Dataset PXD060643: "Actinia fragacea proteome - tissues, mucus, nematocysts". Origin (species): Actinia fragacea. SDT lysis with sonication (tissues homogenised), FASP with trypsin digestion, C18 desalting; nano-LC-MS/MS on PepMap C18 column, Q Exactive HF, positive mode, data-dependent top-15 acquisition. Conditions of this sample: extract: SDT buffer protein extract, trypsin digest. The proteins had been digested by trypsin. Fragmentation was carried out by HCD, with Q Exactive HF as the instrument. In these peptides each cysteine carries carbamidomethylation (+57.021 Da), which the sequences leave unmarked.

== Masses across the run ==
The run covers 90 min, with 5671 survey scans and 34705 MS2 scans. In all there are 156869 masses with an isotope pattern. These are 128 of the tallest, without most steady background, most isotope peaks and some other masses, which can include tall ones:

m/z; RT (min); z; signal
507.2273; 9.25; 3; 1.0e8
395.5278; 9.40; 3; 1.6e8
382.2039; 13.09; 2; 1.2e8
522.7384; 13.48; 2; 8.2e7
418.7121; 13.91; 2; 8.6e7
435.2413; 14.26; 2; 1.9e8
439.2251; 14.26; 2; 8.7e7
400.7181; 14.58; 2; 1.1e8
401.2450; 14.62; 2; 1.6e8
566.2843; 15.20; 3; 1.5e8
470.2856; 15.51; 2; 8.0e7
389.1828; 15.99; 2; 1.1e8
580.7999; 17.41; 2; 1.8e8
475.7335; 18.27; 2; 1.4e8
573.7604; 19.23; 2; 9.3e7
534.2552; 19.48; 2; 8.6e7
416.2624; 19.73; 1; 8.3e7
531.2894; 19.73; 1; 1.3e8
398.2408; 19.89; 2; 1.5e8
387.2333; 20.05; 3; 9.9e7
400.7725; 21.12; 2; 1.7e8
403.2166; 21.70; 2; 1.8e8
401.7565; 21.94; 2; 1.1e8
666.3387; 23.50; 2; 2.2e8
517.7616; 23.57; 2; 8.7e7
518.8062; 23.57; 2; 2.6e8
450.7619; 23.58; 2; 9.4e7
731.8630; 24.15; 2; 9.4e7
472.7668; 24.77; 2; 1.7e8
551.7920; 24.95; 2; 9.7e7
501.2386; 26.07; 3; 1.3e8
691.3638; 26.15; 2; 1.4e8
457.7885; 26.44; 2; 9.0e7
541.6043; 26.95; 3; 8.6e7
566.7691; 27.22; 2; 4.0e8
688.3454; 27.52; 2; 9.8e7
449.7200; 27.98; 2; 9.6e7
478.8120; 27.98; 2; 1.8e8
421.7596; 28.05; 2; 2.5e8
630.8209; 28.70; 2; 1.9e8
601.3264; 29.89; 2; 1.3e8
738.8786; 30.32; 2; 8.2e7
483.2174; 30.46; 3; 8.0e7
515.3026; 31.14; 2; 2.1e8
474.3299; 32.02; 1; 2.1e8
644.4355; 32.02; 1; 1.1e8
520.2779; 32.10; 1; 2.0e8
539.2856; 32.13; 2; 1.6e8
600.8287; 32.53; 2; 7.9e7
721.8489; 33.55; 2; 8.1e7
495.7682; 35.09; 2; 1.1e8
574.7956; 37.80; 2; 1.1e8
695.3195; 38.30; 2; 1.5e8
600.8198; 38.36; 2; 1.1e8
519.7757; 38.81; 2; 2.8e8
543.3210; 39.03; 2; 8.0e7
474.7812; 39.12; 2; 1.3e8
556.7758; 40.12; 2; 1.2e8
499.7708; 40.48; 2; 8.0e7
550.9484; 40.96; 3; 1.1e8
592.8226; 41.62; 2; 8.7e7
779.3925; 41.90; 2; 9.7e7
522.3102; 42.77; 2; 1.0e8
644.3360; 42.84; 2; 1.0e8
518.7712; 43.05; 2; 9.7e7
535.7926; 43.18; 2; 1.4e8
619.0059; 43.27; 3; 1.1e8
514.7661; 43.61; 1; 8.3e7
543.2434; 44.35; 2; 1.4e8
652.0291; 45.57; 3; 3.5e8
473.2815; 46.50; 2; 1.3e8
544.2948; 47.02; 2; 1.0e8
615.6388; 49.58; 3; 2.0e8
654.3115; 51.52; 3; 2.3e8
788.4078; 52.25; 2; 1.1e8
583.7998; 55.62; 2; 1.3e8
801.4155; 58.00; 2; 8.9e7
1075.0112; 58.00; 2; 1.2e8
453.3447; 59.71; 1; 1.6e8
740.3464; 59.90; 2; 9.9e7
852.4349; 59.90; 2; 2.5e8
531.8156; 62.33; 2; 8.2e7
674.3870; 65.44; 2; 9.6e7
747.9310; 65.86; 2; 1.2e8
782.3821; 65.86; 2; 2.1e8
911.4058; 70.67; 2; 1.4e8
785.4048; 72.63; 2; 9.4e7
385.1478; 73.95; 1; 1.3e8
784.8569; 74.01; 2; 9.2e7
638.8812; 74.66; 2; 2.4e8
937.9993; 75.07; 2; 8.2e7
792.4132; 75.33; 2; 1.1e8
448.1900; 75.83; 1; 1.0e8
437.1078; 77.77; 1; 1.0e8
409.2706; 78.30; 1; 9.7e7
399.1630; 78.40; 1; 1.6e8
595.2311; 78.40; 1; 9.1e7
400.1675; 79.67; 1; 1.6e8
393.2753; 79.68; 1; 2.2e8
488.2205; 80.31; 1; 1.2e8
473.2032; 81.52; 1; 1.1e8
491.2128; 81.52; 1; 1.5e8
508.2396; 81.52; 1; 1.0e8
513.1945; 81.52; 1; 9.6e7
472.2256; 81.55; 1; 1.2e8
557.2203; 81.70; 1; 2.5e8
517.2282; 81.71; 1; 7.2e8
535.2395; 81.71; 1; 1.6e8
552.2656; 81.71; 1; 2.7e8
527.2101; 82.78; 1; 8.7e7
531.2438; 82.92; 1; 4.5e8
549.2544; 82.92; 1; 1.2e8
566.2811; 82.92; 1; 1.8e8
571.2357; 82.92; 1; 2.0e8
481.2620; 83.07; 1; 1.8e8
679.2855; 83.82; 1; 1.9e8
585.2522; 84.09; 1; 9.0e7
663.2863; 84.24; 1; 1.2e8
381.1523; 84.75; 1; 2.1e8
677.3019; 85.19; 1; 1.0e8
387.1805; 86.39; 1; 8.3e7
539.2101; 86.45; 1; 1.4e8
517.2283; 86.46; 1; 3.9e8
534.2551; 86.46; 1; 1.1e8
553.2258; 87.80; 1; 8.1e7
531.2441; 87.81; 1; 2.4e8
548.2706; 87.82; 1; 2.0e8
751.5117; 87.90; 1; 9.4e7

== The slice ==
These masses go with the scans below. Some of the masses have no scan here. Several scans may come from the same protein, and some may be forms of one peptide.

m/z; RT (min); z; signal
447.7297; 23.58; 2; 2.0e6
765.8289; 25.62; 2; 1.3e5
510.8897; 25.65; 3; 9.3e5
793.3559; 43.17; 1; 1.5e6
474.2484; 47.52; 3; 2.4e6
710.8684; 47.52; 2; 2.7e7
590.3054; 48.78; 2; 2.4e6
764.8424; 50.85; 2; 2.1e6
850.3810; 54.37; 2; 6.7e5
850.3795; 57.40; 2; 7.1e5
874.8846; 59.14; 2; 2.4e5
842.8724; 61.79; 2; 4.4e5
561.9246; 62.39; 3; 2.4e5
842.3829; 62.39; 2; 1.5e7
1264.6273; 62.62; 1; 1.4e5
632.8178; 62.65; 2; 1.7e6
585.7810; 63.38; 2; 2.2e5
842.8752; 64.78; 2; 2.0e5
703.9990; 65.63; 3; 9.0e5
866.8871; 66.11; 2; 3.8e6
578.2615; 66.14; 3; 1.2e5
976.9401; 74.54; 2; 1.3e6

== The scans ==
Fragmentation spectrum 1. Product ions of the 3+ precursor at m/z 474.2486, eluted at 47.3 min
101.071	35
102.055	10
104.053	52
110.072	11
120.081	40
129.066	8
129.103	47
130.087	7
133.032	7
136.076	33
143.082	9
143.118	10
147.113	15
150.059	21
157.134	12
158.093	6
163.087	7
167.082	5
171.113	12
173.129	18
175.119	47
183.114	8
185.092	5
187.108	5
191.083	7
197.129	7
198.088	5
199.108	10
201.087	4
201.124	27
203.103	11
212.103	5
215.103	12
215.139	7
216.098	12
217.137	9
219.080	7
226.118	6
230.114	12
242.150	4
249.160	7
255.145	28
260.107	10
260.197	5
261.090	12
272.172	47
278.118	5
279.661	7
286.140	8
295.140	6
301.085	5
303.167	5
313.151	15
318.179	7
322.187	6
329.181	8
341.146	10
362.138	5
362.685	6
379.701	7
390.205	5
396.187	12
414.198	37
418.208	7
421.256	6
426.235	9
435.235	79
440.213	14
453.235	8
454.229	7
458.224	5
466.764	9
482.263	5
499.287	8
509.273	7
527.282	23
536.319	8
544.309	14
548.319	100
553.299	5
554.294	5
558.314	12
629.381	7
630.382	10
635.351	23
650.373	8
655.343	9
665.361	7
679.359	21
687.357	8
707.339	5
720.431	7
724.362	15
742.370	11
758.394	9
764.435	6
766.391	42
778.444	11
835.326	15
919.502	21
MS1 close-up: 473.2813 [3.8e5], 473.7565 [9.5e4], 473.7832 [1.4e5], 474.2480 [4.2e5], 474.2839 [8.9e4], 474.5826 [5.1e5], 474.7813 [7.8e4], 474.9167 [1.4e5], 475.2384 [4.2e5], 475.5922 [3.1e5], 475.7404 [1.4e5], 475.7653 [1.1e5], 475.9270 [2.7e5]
Possible identities:
* TPSQLQSMIYPR (prob. 99%)
Fragment assignments:
Imm-Q 101.071
Imm-M 104.053
Imm-Y 136.076
y1-NH3 158.093
int(PS-H2O) 167.082
a2 171.113
y1 175.119
int(PS) 185.092
int(SM-CO) 191.083
int(SQ-H2O) 198.088
b2 199.108
int(SQ) 216.098
int(SM) 219.080
int(QL) 242.150
y2-NH3 255.145
y2 272.172
b3 286.140
int(PSQ-H2O) 295.140
int(PSQ) 313.151
int(SQL) 329.181
b4-H2O 396.187
b4 414.198
y3-NH3 418.208
int(PSQL) 426.235
y3 435.235
a5 499.287
b5-H2O 509.273
b5 527.282
y4 548.319
int(PSQLQ) 554.294
b6 655.343
y5 679.359
b7-H2O 724.362
b7 742.370
y6 766.391

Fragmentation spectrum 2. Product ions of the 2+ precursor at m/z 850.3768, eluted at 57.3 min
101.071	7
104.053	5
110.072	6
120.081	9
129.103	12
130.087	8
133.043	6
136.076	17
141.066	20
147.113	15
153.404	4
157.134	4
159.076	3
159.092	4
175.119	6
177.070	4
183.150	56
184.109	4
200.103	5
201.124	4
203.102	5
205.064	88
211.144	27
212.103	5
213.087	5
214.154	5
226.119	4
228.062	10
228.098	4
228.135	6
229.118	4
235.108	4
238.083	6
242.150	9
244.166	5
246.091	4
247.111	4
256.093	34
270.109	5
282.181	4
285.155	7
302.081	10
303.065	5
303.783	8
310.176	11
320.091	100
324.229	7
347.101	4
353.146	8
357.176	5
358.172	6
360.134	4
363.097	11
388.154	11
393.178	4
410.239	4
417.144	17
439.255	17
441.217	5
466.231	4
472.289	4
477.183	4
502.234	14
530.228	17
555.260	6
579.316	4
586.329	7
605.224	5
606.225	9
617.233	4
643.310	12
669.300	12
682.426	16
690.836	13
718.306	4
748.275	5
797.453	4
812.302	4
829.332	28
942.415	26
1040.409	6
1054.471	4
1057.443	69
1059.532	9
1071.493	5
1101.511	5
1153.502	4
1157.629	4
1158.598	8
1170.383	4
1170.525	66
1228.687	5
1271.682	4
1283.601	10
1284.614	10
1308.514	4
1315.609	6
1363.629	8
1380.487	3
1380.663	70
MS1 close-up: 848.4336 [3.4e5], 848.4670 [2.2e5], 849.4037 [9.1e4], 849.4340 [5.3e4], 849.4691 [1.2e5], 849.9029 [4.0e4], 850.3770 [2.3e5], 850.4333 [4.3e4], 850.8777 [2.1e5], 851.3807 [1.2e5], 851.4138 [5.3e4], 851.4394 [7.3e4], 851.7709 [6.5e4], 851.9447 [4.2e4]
Possible identities:
* M[+15.9949]GDPIIDLCNNMYK (prob. 99%)
Fragment assignments:
Imm-M 104.053
y1-H2O 129.103
y1-NH3 130.087
Imm-C(cam) 133.043
Imm-Y 136.076
b2-CH4SO 141.066
y1 147.113
a2 177.070
int(PI-CO) 183.150
int(ID-CO) 201.124
b2 205.064
int(PI) 211.144
int(DP) 213.087
int(ID) 229.118
int(NM) 246.091
b3-CH4SO 256.093
int(GDP) 270.109
b3-H2O 302.081
y2 310.176
b3 320.091
int(PII) 324.229
b4-CH4SO 353.146
int(NNM) 360.134
b4 417.144
int(DPII) 439.255
y3 441.217
b5-CH4SO 466.231
a5 502.234
b5 530.228
y4 555.260
b6-CH4SO 579.316
b6 643.310
y5 669.300
y11^2+ 690.836
y6-NH3 812.302
y6 829.332
y7 942.415
y8-NH3 1040.409
y8 1057.443
y9-NH3 1153.502
y9 1170.525
y10 1283.601
y10 13C 1284.614
y11-NH3 1363.629
y11 1380.663

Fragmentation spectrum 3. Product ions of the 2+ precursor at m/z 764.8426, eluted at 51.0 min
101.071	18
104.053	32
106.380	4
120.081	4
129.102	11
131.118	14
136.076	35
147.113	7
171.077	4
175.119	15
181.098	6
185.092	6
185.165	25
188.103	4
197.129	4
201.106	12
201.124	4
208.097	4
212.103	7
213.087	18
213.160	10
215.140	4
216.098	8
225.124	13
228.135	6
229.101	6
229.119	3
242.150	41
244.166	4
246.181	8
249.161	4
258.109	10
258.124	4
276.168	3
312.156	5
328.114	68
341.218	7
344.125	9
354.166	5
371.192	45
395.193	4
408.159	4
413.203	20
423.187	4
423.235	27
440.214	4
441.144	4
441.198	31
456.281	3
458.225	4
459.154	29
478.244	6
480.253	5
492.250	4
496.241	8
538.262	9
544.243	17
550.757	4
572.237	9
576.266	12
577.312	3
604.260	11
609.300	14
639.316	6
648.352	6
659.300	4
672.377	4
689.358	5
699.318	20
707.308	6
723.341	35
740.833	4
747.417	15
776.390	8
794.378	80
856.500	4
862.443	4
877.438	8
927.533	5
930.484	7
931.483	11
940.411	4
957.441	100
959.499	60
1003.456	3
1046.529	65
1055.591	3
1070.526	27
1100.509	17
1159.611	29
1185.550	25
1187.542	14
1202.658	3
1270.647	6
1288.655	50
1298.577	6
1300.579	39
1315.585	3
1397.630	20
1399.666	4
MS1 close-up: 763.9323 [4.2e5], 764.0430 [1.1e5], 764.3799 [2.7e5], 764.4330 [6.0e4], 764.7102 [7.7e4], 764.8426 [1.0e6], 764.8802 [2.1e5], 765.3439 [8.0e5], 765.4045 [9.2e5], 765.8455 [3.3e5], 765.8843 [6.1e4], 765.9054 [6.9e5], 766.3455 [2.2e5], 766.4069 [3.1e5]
Possible identities:
* MPDDLYANADFTR (prob. 99%)
Fragment assignments:
Imm-M 104.053
Imm-F 120.081
Imm-Y 136.076
y1 175.119
a2 201.106
b2 229.101
y2 276.168
int(PDD) 328.114
b3 344.125
y3 423.235
b4-H2O 441.144
int(PDDL) 441.198
b4 459.154
y4 538.262
a5 544.243
b5 572.237
int(PDDLY) 604.260
y5 609.300
y12^2+ 699.318
y6 723.341
y7 794.378
y8-NH3 940.411
y8 957.441
y9 1070.526
y10 1185.550
y11 1300.579
y12 1397.630

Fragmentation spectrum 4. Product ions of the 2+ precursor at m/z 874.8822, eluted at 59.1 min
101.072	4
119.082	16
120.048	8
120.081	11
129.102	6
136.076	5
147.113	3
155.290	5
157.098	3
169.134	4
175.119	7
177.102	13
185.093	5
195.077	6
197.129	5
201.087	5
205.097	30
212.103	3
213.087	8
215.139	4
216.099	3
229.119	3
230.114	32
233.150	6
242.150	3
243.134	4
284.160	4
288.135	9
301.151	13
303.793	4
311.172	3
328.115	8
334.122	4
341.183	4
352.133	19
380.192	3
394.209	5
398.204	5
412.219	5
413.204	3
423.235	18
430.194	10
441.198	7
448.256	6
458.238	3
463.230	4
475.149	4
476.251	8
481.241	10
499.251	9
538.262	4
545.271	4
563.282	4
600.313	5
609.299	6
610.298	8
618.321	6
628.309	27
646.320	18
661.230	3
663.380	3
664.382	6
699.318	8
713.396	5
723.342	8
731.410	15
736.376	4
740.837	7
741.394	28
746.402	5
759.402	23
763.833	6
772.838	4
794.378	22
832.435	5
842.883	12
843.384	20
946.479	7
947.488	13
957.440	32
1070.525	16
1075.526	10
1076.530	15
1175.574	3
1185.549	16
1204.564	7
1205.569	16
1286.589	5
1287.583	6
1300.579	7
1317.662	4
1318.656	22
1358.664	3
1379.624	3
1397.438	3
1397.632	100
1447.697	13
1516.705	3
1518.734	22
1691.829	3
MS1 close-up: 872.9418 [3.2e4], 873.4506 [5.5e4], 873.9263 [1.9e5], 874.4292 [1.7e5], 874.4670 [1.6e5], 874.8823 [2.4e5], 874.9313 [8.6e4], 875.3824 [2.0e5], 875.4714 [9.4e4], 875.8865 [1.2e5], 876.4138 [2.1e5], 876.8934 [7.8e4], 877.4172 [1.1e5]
Against scan 3, this peptide measures about 220.08 Da heavier. Recurring here: that scan's y6, y7, y8, y9, y10, y11, y12 and y12^2+.
Possible identities:
* GFM[+15.9949]PDDLYANADFTR (prob. 99%)
Fragment assignments:
Imm-F 120.081
Imm-Y 136.076
y1 175.119
a2 177.102
b2 205.097
b3-CH4SO 288.135
int(PDD) 328.115
b3-H2O 334.122
b3 352.133
y3 423.235
int(PDDL) 441.198
int(M[+15.9949]PDD) 475.149
y4 538.262
y5 609.299
b6-H2O 661.230
y12^2+ 699.318
y6 723.342
y13-CH4SO^2+ 740.837
y13-H2O^2+ 763.833
y13^2+ 772.838
y7 794.378
parent-CH4SO^2+ 842.883
parent-CH4SO^2+ 13C 843.384
y8 957.440
y9 1070.525
y10 1185.549
y11 1300.579
y12-H2O 1379.624
y12 1397.632

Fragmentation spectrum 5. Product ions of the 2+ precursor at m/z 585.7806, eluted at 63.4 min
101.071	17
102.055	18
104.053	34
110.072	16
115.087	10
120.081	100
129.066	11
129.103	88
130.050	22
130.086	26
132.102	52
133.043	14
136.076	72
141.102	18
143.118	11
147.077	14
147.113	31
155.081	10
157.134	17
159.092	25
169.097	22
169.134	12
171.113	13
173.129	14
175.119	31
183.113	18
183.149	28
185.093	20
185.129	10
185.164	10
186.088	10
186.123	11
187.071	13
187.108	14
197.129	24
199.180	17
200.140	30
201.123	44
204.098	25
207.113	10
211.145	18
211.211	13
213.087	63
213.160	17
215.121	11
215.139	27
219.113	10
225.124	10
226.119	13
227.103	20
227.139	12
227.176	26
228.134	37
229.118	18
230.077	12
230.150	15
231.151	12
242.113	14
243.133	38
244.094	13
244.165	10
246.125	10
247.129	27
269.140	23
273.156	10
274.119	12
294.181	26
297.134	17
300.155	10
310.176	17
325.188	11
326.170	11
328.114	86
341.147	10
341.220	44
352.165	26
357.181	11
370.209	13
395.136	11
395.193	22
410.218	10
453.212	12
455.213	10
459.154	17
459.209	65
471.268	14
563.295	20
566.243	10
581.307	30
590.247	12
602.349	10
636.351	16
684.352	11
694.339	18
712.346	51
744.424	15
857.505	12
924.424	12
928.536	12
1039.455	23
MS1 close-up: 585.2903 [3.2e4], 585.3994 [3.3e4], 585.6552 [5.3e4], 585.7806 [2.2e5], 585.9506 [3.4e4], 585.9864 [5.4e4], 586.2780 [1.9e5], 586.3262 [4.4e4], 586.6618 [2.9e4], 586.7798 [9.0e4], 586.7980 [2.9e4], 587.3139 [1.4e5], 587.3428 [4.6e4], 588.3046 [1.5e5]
Possible identities:
* KTFGFMPDDL (prob. 98%)
Fragment assignments:
Imm-M 104.053
Imm-F 120.081
y1 132.102
y2-H2O 229.118
b2 230.150
y2 247.129
int(PDD) 328.114
int(FGF) 352.165
int(TFGF) 453.212
int(MPDD) 459.154
y4 459.209
b5-H2O 563.295
b5 581.307
y5 590.247
a6 684.352
b6-H2O 694.339
b6 712.346
b8 924.424
b9 1039.455

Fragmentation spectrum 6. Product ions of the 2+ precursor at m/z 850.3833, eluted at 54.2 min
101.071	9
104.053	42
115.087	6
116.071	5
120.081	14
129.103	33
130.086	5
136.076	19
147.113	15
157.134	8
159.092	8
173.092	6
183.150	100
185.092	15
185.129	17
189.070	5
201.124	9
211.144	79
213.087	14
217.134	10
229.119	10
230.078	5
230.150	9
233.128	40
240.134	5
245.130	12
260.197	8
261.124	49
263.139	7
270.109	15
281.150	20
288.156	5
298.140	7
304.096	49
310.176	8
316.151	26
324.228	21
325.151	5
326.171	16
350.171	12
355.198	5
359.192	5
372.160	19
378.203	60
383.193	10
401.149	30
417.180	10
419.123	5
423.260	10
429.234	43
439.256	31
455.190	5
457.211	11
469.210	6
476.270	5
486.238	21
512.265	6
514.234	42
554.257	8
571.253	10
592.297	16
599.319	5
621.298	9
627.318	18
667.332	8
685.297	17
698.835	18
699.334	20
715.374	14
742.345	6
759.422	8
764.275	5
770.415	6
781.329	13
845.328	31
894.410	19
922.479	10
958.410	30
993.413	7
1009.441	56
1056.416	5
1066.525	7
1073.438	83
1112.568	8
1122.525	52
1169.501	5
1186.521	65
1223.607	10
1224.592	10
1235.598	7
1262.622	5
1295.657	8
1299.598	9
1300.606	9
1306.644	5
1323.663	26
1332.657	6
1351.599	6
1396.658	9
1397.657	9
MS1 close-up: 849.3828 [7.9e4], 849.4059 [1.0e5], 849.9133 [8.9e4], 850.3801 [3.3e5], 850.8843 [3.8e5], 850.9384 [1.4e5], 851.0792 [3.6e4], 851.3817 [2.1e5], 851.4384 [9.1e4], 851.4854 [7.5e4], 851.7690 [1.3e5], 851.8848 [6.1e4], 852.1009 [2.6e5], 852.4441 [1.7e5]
Possible identities:
* MGDPIIDLCNNM[+15.9949]YK (prob. 99%)
Fragment assignments:
Imm-M 104.053
y1-H2O 129.103
y1-NH3 130.086
Imm-Y 136.076
y1 147.113
b2 189.070
int(GDP) 270.109
b3 304.096
y2 310.176
int(PII) 324.228
int(DPI) 326.171
int(GDPI) 383.193
b4 401.149
int(DPII) 439.256
y3 457.211
a5 486.238
b5 514.234
y4 571.253
a6 599.319
y5-CH4SO 621.298
b6 627.318
y5 685.297
y11^2+ 698.835
y11^2+ 13C 699.334
b7 742.345
y6-CH4SO 781.329
y6 845.328
y7-CH4SO 894.410
y7 958.410
y8-CH4SO 1009.441
y8-NH3 1056.416
y8 1073.438
y9-CH4SO 1122.525
y9-NH3 1169.501
y9 1186.521
y10 1299.598
y10 13C 1300.606
y11-CH4SO 1332.657
y11 1396.658
y11 13C 1397.657

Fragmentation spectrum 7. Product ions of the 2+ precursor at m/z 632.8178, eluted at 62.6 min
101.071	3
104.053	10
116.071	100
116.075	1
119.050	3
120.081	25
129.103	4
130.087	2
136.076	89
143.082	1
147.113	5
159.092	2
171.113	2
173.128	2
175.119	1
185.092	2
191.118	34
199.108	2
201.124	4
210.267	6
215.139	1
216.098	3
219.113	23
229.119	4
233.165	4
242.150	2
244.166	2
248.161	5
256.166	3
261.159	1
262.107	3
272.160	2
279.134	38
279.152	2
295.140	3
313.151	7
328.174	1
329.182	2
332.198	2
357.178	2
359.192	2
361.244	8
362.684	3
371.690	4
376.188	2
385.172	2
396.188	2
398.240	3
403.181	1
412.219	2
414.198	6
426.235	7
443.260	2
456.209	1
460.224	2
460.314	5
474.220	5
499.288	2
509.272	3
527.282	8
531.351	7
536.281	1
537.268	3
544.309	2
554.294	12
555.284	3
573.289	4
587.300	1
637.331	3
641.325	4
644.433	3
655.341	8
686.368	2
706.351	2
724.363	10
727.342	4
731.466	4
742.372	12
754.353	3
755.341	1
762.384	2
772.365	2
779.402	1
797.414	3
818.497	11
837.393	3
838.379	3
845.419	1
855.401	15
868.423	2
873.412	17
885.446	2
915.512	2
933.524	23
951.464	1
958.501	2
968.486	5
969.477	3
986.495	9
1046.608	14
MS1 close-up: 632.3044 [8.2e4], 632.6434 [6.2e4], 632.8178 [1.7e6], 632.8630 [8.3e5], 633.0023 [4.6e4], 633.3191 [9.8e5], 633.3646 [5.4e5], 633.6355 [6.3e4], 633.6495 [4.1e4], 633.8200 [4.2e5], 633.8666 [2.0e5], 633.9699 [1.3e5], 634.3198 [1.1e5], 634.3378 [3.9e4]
Relative to scan 1, the neutral mass is about 156.10 Da lighter. Shared peaks include that scan's b2, b4, b5, b6 and b7. Shifted by that mass: that scan's y2 to 116.071 (y1 here), y3 to 279.134 (y2 here).
Possible identities:
* TPSQLQSMIYP (prob. 99%)
Fragment assignments:
Imm-Q 101.071
Imm-M 104.053
y1 116.071
Imm-Y 136.076
a2 171.113
int(PS) 185.092
b2 199.108
int(SQ) 216.098
int(QL) 242.150
y2 279.134
int(PSQ-H2O) 295.140
int(PSQ) 313.151
int(SQL) 329.182
b4-H2O 396.188
b4 414.198
int(PSQL) 426.235
int(LQSM) 460.224
a5 499.288
b5-H2O 509.272
b5 527.282
int(PSQLQ) 554.294
b6-H2O 637.331
int(PSQLQS) 641.325
b6 655.341
b7-H2O 724.363
b7 742.372
a8 845.419
b8-H2O 855.401
b8 873.412
a9 958.501
b9-H2O 968.486
b9-NH3 969.477
b9 986.495

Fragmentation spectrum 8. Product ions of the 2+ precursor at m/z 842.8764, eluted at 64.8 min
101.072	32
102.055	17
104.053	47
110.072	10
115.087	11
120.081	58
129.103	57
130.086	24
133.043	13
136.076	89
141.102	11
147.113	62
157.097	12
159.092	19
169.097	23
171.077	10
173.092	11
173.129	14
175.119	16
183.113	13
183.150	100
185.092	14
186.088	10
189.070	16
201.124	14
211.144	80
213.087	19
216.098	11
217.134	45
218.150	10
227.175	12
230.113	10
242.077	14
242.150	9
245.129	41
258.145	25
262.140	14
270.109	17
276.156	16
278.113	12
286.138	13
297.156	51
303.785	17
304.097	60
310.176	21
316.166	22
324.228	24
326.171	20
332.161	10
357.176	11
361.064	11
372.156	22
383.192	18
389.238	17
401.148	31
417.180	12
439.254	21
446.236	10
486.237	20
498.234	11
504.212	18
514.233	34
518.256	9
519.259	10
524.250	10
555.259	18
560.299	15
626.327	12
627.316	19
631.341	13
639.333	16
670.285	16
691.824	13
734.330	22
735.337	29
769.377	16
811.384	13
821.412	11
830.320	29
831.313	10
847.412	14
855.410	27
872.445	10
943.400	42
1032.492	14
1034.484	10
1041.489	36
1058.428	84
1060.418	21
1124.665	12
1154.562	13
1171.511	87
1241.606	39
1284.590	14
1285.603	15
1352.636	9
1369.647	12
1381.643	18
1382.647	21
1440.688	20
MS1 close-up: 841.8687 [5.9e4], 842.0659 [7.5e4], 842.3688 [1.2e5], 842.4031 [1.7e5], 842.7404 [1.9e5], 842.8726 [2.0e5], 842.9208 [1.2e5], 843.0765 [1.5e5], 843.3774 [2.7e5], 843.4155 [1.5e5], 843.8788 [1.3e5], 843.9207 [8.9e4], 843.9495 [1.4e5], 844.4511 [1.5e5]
Compared with scan 2, this peptide measures about 15.00 Da lighter. Shared peaks include scan 2's y1, y2 and y4.
Possible identities:
* MGDPIIDLCN[+0.9840]NMYK (prob. 95%)
Fragment assignments:
Imm-M 104.053
y1-H2O 129.103
y1-NH3 130.086
Imm-C(cam) 133.043
Imm-Y 136.076
y1 147.113
b2 189.070
int(GDP) 270.109
b3 304.097
y2 310.176
int(PII) 324.228
int(DPI) 326.171
int(GDPI) 383.192
b4 401.148
int(DPII) 439.254
a5 486.237
b5 514.233
y4 555.259
b6 627.316
y5 670.285
y6 830.320
y7 943.400
y8 1058.428
y9 1171.511
y10 1284.590
y10 13C 1285.603
y11 1381.643
y11 13C 1382.647

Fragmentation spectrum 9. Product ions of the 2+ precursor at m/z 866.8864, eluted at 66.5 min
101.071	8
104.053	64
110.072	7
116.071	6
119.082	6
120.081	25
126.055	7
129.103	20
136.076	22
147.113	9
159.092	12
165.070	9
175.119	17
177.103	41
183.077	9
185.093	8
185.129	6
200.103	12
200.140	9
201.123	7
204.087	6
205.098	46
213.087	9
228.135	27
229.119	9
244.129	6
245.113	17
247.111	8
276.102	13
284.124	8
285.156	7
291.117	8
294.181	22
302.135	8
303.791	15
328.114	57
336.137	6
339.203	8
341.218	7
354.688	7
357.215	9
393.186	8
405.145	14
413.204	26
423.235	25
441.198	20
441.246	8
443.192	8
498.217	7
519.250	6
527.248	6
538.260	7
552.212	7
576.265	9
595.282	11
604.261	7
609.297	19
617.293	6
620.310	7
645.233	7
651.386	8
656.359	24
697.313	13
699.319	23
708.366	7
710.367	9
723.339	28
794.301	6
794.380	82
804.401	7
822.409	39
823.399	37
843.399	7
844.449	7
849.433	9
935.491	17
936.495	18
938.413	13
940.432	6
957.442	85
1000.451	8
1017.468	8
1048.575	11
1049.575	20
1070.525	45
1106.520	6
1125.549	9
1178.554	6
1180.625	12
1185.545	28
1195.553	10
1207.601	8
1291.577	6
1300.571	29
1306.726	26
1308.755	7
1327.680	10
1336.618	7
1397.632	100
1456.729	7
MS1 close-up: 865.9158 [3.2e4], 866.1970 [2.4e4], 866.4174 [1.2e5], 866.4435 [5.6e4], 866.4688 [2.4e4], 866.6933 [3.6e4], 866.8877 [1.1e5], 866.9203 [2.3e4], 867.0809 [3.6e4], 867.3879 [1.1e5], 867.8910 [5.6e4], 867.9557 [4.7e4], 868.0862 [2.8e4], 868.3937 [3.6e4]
Against scan 4, this peptide measures about 15.99 Da lighter. The peaks in common include scan 4's y6, y7, y8, y9, y10, y11, y12 and y12^2+. Shifted by that mass: that scan's b3 to 336.137.
Possible identities:
* GFMPDDLYANADFTR (prob. 99%)
Fragment assignments:
Imm-M 104.053
Imm-F 120.081
Imm-Y 136.076
y1 175.119
a2 177.103
int(PD-CO) 185.093
int(DL-CO) 201.123
b2 205.098
int(PD) 213.087
int(DL) 229.119
int(PDD) 328.114
b3 336.137
y3 423.235
int(PDDL) 441.198
y9-NH3^2+ 527.248
y4 538.260
int(PDDLY) 604.261
y5 609.297
b6-H2O 645.233
y12^2+ 699.319
y6 723.339
y7 794.380
y8 957.442
y9 1070.525
y10 1185.545
y11 1300.571
y12 1397.632

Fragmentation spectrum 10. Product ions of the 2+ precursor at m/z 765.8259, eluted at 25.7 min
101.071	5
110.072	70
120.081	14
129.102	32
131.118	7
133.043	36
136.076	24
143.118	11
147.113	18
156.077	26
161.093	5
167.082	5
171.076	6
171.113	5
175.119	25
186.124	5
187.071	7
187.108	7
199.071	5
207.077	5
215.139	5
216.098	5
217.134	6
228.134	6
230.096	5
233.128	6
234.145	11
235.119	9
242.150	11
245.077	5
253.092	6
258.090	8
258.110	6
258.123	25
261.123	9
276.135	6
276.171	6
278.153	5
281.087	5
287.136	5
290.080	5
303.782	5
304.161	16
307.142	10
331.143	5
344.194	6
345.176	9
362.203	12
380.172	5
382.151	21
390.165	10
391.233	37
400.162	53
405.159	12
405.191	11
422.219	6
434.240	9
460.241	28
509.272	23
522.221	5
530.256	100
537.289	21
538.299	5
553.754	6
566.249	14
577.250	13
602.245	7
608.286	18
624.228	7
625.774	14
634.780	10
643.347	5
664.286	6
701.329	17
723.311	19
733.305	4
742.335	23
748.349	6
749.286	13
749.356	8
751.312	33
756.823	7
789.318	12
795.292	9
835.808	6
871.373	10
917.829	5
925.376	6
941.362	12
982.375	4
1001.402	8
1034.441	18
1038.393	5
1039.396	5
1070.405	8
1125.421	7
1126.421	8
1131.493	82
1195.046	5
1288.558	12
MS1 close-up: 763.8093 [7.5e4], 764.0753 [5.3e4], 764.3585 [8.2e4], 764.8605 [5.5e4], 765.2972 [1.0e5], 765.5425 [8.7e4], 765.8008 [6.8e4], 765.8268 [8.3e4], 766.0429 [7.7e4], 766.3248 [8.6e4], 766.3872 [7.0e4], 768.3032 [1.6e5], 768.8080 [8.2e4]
Possible identities:
* FDHPYEPDPEER (prob. 99%)
Fragment assignments:
Imm-H 110.072
Imm-F 120.081
Imm-Y 136.076
y1 175.119
y2-NH3 287.136
y2 304.161
b3-H2O 382.151
int(PYE) 390.165
b3 400.162
y4 530.256
y9^2+ 566.249
int(PYEPD) 602.245
y10-H2O^2+ 625.774
y10^2+ 634.780
y6 742.335
parent-H2O^2+ 756.823
b6 789.318
y7 871.373
b8 1001.402
y8 1034.441
y9 1131.493

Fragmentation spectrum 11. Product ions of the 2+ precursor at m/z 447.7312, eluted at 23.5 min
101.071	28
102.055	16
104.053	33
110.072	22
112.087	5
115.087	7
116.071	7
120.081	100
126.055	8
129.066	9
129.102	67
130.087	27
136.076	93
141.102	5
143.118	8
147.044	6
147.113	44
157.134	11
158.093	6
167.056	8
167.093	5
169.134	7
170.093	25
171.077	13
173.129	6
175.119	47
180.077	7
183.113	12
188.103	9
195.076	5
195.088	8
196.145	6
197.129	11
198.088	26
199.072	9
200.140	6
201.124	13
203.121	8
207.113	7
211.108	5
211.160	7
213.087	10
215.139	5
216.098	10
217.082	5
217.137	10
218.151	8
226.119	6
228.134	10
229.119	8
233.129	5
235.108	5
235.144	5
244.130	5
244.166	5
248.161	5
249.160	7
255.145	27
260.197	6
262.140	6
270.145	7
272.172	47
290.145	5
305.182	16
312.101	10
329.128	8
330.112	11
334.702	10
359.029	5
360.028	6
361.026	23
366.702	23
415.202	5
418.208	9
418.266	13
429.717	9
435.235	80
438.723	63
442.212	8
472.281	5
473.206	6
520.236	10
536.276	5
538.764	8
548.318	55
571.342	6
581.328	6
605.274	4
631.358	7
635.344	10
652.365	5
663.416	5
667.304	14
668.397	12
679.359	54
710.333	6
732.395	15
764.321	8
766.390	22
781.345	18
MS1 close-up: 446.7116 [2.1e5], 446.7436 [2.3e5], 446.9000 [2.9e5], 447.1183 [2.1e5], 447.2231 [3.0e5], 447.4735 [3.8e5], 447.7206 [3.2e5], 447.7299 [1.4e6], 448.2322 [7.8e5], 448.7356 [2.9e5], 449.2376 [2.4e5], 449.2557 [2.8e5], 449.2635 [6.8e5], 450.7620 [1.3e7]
Relative to scan 1, the neutral mass is about 526.28 Da lighter. The peaks in common include scan 1's y1, y2, y3, y4, y5 and y6. Shifted by that mass: that scan's b7 to 216.098 (b2 here).
Possible identities:
* QSMIYPR (prob. 99%)
Fragment assignments:
a1 101.071
Imm-M 104.053
Imm-R-NH3 112.087
Imm-Y 136.076
y1-NH3 158.093
y1 175.119
a2 188.103
b2-H2O 198.088
b2-NH3 199.072
b2 216.098
y2-NH3 255.145
y2 272.172
b3-H2O 329.128
b3-NH3 330.112
y3-NH3 418.208
y3 435.235
parent-H2O^2+ 438.723
b4-H2O 442.212
y4 548.318
b5-H2O 605.274
y5 679.359
y6 766.390

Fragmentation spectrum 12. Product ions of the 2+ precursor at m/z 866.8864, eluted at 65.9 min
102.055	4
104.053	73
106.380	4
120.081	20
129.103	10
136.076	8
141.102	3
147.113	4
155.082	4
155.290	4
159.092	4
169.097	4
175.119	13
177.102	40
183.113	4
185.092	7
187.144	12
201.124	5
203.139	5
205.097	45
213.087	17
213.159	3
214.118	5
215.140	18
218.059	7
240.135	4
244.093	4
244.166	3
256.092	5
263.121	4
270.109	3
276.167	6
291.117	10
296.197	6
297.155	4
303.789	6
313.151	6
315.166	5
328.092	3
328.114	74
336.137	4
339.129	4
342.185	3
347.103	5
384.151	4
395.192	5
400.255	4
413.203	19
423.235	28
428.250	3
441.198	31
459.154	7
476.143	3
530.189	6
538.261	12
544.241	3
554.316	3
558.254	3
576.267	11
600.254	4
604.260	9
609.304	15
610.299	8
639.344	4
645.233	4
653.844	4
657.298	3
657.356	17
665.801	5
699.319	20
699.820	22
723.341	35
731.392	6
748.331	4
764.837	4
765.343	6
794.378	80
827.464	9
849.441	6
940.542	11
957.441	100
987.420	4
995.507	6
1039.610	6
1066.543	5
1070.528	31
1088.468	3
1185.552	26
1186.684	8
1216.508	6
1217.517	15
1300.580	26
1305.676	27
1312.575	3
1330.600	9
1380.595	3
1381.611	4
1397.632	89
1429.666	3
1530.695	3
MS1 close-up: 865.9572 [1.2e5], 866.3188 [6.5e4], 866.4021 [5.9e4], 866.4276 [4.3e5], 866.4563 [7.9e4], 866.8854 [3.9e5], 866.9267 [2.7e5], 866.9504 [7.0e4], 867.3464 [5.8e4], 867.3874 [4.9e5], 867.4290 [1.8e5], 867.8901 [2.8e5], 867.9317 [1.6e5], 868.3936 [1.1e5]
The same precursor as scan 9. Recurring here: that scan's y6, y7, y8, y9, y10, y11, y12 and y12^2+.
Possible identities:
* GFMPDDLYANADFTR (prob. 99%)
Fragment assignments:
Imm-M 104.053
Imm-F 120.081
Imm-Y 136.076
y1 175.119
a2 177.102
int(PD-CO) 185.092
b2 205.097
int(PD) 213.087
y2 276.167
int(PDD) 328.114
b3 336.137
y3 423.235
int(PDDL) 441.198
int(MPDD) 459.154
y4 538.261
int(PDDLY) 604.260
y5 609.304
b6-H2O 645.233
y12^2+ 699.319
y12^2+ 13C 699.820
y6 723.341
y13^2+ 764.837
y13^2+ 13C 765.343
y7 794.378
y8 957.441
y9 1070.528
y10 1185.552
y11 1300.580
y12-NH3 1380.595
y12 1397.632

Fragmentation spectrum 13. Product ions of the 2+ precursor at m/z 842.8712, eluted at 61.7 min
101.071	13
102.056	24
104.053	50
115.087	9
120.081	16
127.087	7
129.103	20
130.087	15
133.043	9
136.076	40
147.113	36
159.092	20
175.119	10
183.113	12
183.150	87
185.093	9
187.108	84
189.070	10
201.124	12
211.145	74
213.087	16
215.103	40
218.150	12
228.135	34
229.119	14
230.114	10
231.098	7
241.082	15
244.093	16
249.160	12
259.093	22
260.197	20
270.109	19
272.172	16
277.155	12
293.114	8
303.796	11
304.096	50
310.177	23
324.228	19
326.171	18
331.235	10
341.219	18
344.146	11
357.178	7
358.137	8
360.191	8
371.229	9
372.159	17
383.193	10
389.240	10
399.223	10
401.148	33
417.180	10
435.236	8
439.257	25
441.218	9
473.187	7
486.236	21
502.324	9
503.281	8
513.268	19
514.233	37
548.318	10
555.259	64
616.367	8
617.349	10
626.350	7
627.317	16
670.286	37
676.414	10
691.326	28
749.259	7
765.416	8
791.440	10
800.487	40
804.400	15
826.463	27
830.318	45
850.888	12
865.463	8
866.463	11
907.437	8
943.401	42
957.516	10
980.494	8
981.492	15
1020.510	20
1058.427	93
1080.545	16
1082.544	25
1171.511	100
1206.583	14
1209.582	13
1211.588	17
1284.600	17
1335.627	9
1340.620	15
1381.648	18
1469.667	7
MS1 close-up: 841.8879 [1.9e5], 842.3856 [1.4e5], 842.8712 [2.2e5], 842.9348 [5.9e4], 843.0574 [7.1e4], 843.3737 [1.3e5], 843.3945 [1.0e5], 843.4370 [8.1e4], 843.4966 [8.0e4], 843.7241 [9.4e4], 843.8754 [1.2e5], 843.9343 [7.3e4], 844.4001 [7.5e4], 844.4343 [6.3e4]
The same precursor as scan 8, but 3 min earlier. Recurring here: that scan's y4, y5, y6, y7, y8, y9, y10 and y11.
Possible identities:
* MGDPIIDLCN[+0.9840]NMYK (prob. 95%)
Fragment assignments:
Imm-M 104.053
y1-H2O 129.103
y1-NH3 130.087
Imm-C(cam) 133.043
Imm-Y 136.076
y1 147.113
b2 189.070
int(GDP) 270.109
b3 304.096
y2 310.177
int(PII) 324.228
int(DPI) 326.171
int(GDPI) 383.193
b4 401.148
int(DPII) 439.257
y3 441.218
a5 486.236
b5 514.233
y4 555.259
b6 627.317
y5 670.286
y11^2+ 691.326
y6 830.318
y7 943.401
y8 1058.427
y9 1171.511
y10 1284.600
y11 1381.648

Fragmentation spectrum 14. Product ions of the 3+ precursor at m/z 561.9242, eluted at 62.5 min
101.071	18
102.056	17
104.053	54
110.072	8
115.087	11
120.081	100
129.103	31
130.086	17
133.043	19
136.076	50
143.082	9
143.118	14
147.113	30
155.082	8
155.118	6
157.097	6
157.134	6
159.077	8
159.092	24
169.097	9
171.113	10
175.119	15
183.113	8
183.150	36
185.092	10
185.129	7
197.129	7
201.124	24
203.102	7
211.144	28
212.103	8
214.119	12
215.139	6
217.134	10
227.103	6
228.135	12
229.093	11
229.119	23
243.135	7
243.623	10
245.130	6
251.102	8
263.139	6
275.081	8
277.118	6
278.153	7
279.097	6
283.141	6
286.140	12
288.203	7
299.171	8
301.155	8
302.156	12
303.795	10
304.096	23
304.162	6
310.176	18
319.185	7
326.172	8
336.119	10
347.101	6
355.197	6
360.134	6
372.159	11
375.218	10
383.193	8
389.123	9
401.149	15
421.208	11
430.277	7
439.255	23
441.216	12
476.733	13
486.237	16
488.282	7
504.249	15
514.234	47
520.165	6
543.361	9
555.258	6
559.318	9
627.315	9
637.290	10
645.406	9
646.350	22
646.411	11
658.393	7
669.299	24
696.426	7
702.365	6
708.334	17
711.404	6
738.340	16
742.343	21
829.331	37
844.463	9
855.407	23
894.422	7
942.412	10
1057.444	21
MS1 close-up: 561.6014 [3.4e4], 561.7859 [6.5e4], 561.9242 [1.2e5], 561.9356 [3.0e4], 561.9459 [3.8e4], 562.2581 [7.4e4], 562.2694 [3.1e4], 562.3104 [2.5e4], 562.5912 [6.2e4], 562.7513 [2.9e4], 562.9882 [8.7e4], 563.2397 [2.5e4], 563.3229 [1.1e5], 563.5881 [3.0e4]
Compared with scan 13, the neutral mass is about 0.98 Da lighter. Shared peaks include that scan's b3, b4, b5, b6, y1, y2, y3 and y4. Moved by the same mass: that scan's y5 to 669.299, y6 to 829.331, y7 to 942.412, y8 to 1057.444.
Possible identities:
* MGDPIIDLCNNMYK (prob. 99%)
Fragment assignments:
Imm-M 104.053
y1-H2O 129.103
y1-NH3 130.086
Imm-C(cam) 133.043
Imm-Y 136.076
y1 147.113
b3 304.096
y2 310.176
int(DPI) 326.172
int(NNM) 360.134
int(GDPI) 383.193
int(CNN) 389.123
b4 401.149
int(DPII) 439.255
y3 441.216
a5 486.237
b5 514.234
int(CNNM) 520.165
y4 555.258
b6 627.315
y5 669.299
b7 742.343
y6 829.331
y7 942.412
y8 1057.444

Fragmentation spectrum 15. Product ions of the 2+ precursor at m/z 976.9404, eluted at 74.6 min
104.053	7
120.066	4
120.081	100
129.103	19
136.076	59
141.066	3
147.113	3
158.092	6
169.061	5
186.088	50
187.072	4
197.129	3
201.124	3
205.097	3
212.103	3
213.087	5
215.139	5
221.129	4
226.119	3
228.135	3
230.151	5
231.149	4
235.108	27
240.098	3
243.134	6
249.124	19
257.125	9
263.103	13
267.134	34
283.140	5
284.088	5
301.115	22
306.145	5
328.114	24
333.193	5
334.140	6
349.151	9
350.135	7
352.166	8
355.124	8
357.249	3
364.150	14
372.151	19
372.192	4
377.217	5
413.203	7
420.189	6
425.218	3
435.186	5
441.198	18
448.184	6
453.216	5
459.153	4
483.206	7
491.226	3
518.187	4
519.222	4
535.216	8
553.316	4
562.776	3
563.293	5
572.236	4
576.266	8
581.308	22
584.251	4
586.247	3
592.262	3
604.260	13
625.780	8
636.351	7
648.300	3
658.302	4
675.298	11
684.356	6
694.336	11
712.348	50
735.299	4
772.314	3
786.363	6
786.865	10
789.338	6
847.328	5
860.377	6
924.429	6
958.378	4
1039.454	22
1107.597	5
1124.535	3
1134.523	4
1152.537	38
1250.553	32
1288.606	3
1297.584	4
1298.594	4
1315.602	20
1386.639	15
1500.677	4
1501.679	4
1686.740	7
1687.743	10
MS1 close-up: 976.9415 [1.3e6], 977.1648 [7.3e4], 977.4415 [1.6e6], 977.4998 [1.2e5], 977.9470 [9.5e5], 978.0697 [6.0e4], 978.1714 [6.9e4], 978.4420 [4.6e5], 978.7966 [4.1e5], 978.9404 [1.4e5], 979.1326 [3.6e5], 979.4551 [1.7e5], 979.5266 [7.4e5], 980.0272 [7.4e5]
Relative to scan 5, this peptide measures about 782.32 Da heavier. Recurring here: scan 5's b2, b5, b6, b8 and b9.
Possible identities:
* KTFGFMPDDLYANADFT (prob. 99%)
Fragment assignments:
Imm-M 104.053
y1 120.066
Imm-F 120.081
Imm-Y 136.076
int(AN-CO) 158.092
int(AN) 186.088
int(AD) 187.072
int(FG) 205.097
int(PD) 213.087
b2 230.151
int(YA) 235.108
y2-H2O 249.124
int(ANA) 257.125
int(DF) 263.103
y2 267.134
int(NAD) 301.115
int(TFG) 306.145
int(PDD) 328.114
int(ADF) 334.140
int(YAN) 349.151
int(FGF) 352.166
y3-H2O 364.150
int(ANAD) 372.151
b3 377.217
int(YANA) 420.189
y4-H2O 435.186
int(PDDL) 441.198
int(NADF) 448.184
int(TFGF) 453.216
int(MPDD) 459.153
int(FGFM) 483.206
a5 553.316
b5-H2O 563.293
b5 581.308
int(PDDLY) 604.260
b11^2+ 658.302
int(PDDLYA) 675.298
a6 684.356
b6-H2O 694.336
b6 712.348
b14^2+ 786.363
b14^2+ 13C 786.865
b8 924.429
b9 1039.454
b10-H2O 1134.523
b10 1152.537
b11-H2O 1297.584
b11-H2O 13C 1298.594
b11 1315.602
b12 1386.639
b13 1500.677
b13 13C 1501.679
b15 1686.740
b15 13C 1687.743

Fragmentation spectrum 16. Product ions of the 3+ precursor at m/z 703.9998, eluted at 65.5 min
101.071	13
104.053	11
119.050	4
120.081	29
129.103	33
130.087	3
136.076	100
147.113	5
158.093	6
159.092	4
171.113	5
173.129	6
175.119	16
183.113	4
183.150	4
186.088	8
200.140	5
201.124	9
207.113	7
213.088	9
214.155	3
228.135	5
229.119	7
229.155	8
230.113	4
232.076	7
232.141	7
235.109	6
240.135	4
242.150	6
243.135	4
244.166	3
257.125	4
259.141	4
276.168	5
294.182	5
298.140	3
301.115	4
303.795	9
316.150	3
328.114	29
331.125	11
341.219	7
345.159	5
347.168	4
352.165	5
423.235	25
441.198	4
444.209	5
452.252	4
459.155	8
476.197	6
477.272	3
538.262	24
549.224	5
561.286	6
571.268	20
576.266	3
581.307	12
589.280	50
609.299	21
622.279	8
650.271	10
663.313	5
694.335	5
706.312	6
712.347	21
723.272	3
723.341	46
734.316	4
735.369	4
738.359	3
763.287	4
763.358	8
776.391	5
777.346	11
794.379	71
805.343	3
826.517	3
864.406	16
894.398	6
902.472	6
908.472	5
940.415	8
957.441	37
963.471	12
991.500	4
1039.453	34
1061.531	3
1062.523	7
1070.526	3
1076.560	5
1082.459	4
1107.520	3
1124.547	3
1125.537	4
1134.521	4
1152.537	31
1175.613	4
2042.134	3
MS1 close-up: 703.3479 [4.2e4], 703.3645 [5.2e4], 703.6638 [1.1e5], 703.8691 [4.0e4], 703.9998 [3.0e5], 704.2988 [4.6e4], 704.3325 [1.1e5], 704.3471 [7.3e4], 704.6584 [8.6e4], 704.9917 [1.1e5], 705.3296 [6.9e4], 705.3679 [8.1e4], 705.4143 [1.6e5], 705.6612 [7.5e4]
Possible identities:
* KTFGFMPDDLYANADFTR with an M+1 precursor (prob. 99%)
Fragment assignments:
Imm-M 104.053
Imm-F 120.081
Imm-Y 136.076
y1-NH3 158.093
y1 175.119
int(AN) 186.088
int(DL-CO) 201.124
int(YA-CO) 207.113
int(PD) 213.088
int(DL) 229.119
int(YA) 235.109
int(ANA) 257.125
y2-NH3 259.141
y2 276.168
int(NAD) 301.115
int(PDD) 328.114
int(FGF) 352.165
y3 423.235
int(PDDL) 441.198
int(MPDD) 459.155
y4 538.262
b5 581.307
y5 609.299
b6-H2O 694.335
y6-NH3 706.312
b6 712.347
y6 723.341
y7-NH3 777.346
y7 794.379
y16^2+ 940.415
y8 957.441
b9 1039.453
y9 1070.526
a10 1124.547
b10-H2O 1134.521
b10 1152.537

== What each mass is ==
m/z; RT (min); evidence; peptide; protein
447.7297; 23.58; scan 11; QSMIYPR; beta-N-acetylhexosaminidase (A0A6P8IF06)
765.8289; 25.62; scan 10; FDHPYEPDPEER; beta-N-acetylhexosaminidase (A0A6P8IF06)
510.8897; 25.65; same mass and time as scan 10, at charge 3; FDHPYEPDPEER; beta-N-acetylhexosaminidase (A0A6P8IF06)
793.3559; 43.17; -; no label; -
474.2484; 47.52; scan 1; TPSQLQSMIYPR; beta-N-acetylhexosaminidase (A0A6P8IF06)
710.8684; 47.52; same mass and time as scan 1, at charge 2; TPSQLQSMIYPR; beta-N-acetylhexosaminidase (A0A6P8IF06)
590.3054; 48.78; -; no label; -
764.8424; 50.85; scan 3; MPDDLYANADFTR; beta-N-acetylhexosaminidase (A0A6P8IF06)
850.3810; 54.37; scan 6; MGDPIIDLCNNM[+15.9949]YK; beta-N-acetylhexosaminidase (A0A6P8IF06)
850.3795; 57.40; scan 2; M[+15.9949]GDPIIDLCNNMYK; beta-N-acetylhexosaminidase (A0A6P8IF06)
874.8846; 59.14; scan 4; GFM[+15.9949]PDDLYANADFTR; beta-N-acetylhexosaminidase (A0A6P8IF06)
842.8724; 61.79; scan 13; MGDPIIDLCN[+0.9840]NMYK; beta-N-acetylhexosaminidase (A0A6P8IF06)
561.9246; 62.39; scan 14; MGDPIIDLCNNMYK; beta-N-acetylhexosaminidase (A0A6P8IF06)
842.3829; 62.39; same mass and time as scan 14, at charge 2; MGDPIIDLCNNMYK; beta-N-acetylhexosaminidase (A0A6P8IF06)
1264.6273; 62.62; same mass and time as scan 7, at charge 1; TPSQLQSMIYP; beta-N-acetylhexosaminidase (A0A6P8IF06)
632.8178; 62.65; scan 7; TPSQLQSMIYP; beta-N-acetylhexosaminidase (A0A6P8IF06)
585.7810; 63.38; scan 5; KTFGFMPDDL; beta-N-acetylhexosaminidase (A0A6P8IF06)
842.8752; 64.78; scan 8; MGDPIIDLCN[+0.9840]NMYK; beta-N-acetylhexosaminidase (A0A6P8IF06)
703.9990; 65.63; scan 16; KTFGFMPDDLYANADFTR with an M+1 precursor; beta-N-acetylhexosaminidase (A0A6P8IF06)
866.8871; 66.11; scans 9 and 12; GFMPDDLYANADFTR; beta-N-acetylhexosaminidase (A0A6P8IF06)
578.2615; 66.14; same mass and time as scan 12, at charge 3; GFMPDDLYANADFTR; beta-N-acetylhexosaminidase (A0A6P8IF06)
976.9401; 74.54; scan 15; KTFGFMPDDLYANADFT; beta-N-acetylhexosaminidase (A0A6P8IF06)

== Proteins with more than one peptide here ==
- Scans 1, 2, 3, 4, 5, 6, 7, 8, 9, 10, 11, 12, 13, 14, 15 and 16: 10 peptides of beta-N-acetylhexosaminidase (LOC116300351, A0A6P8IF06, Actinia tenebrosa). These scans cover residues 650-661, 674-705 and 731-742 of its 1791 residues.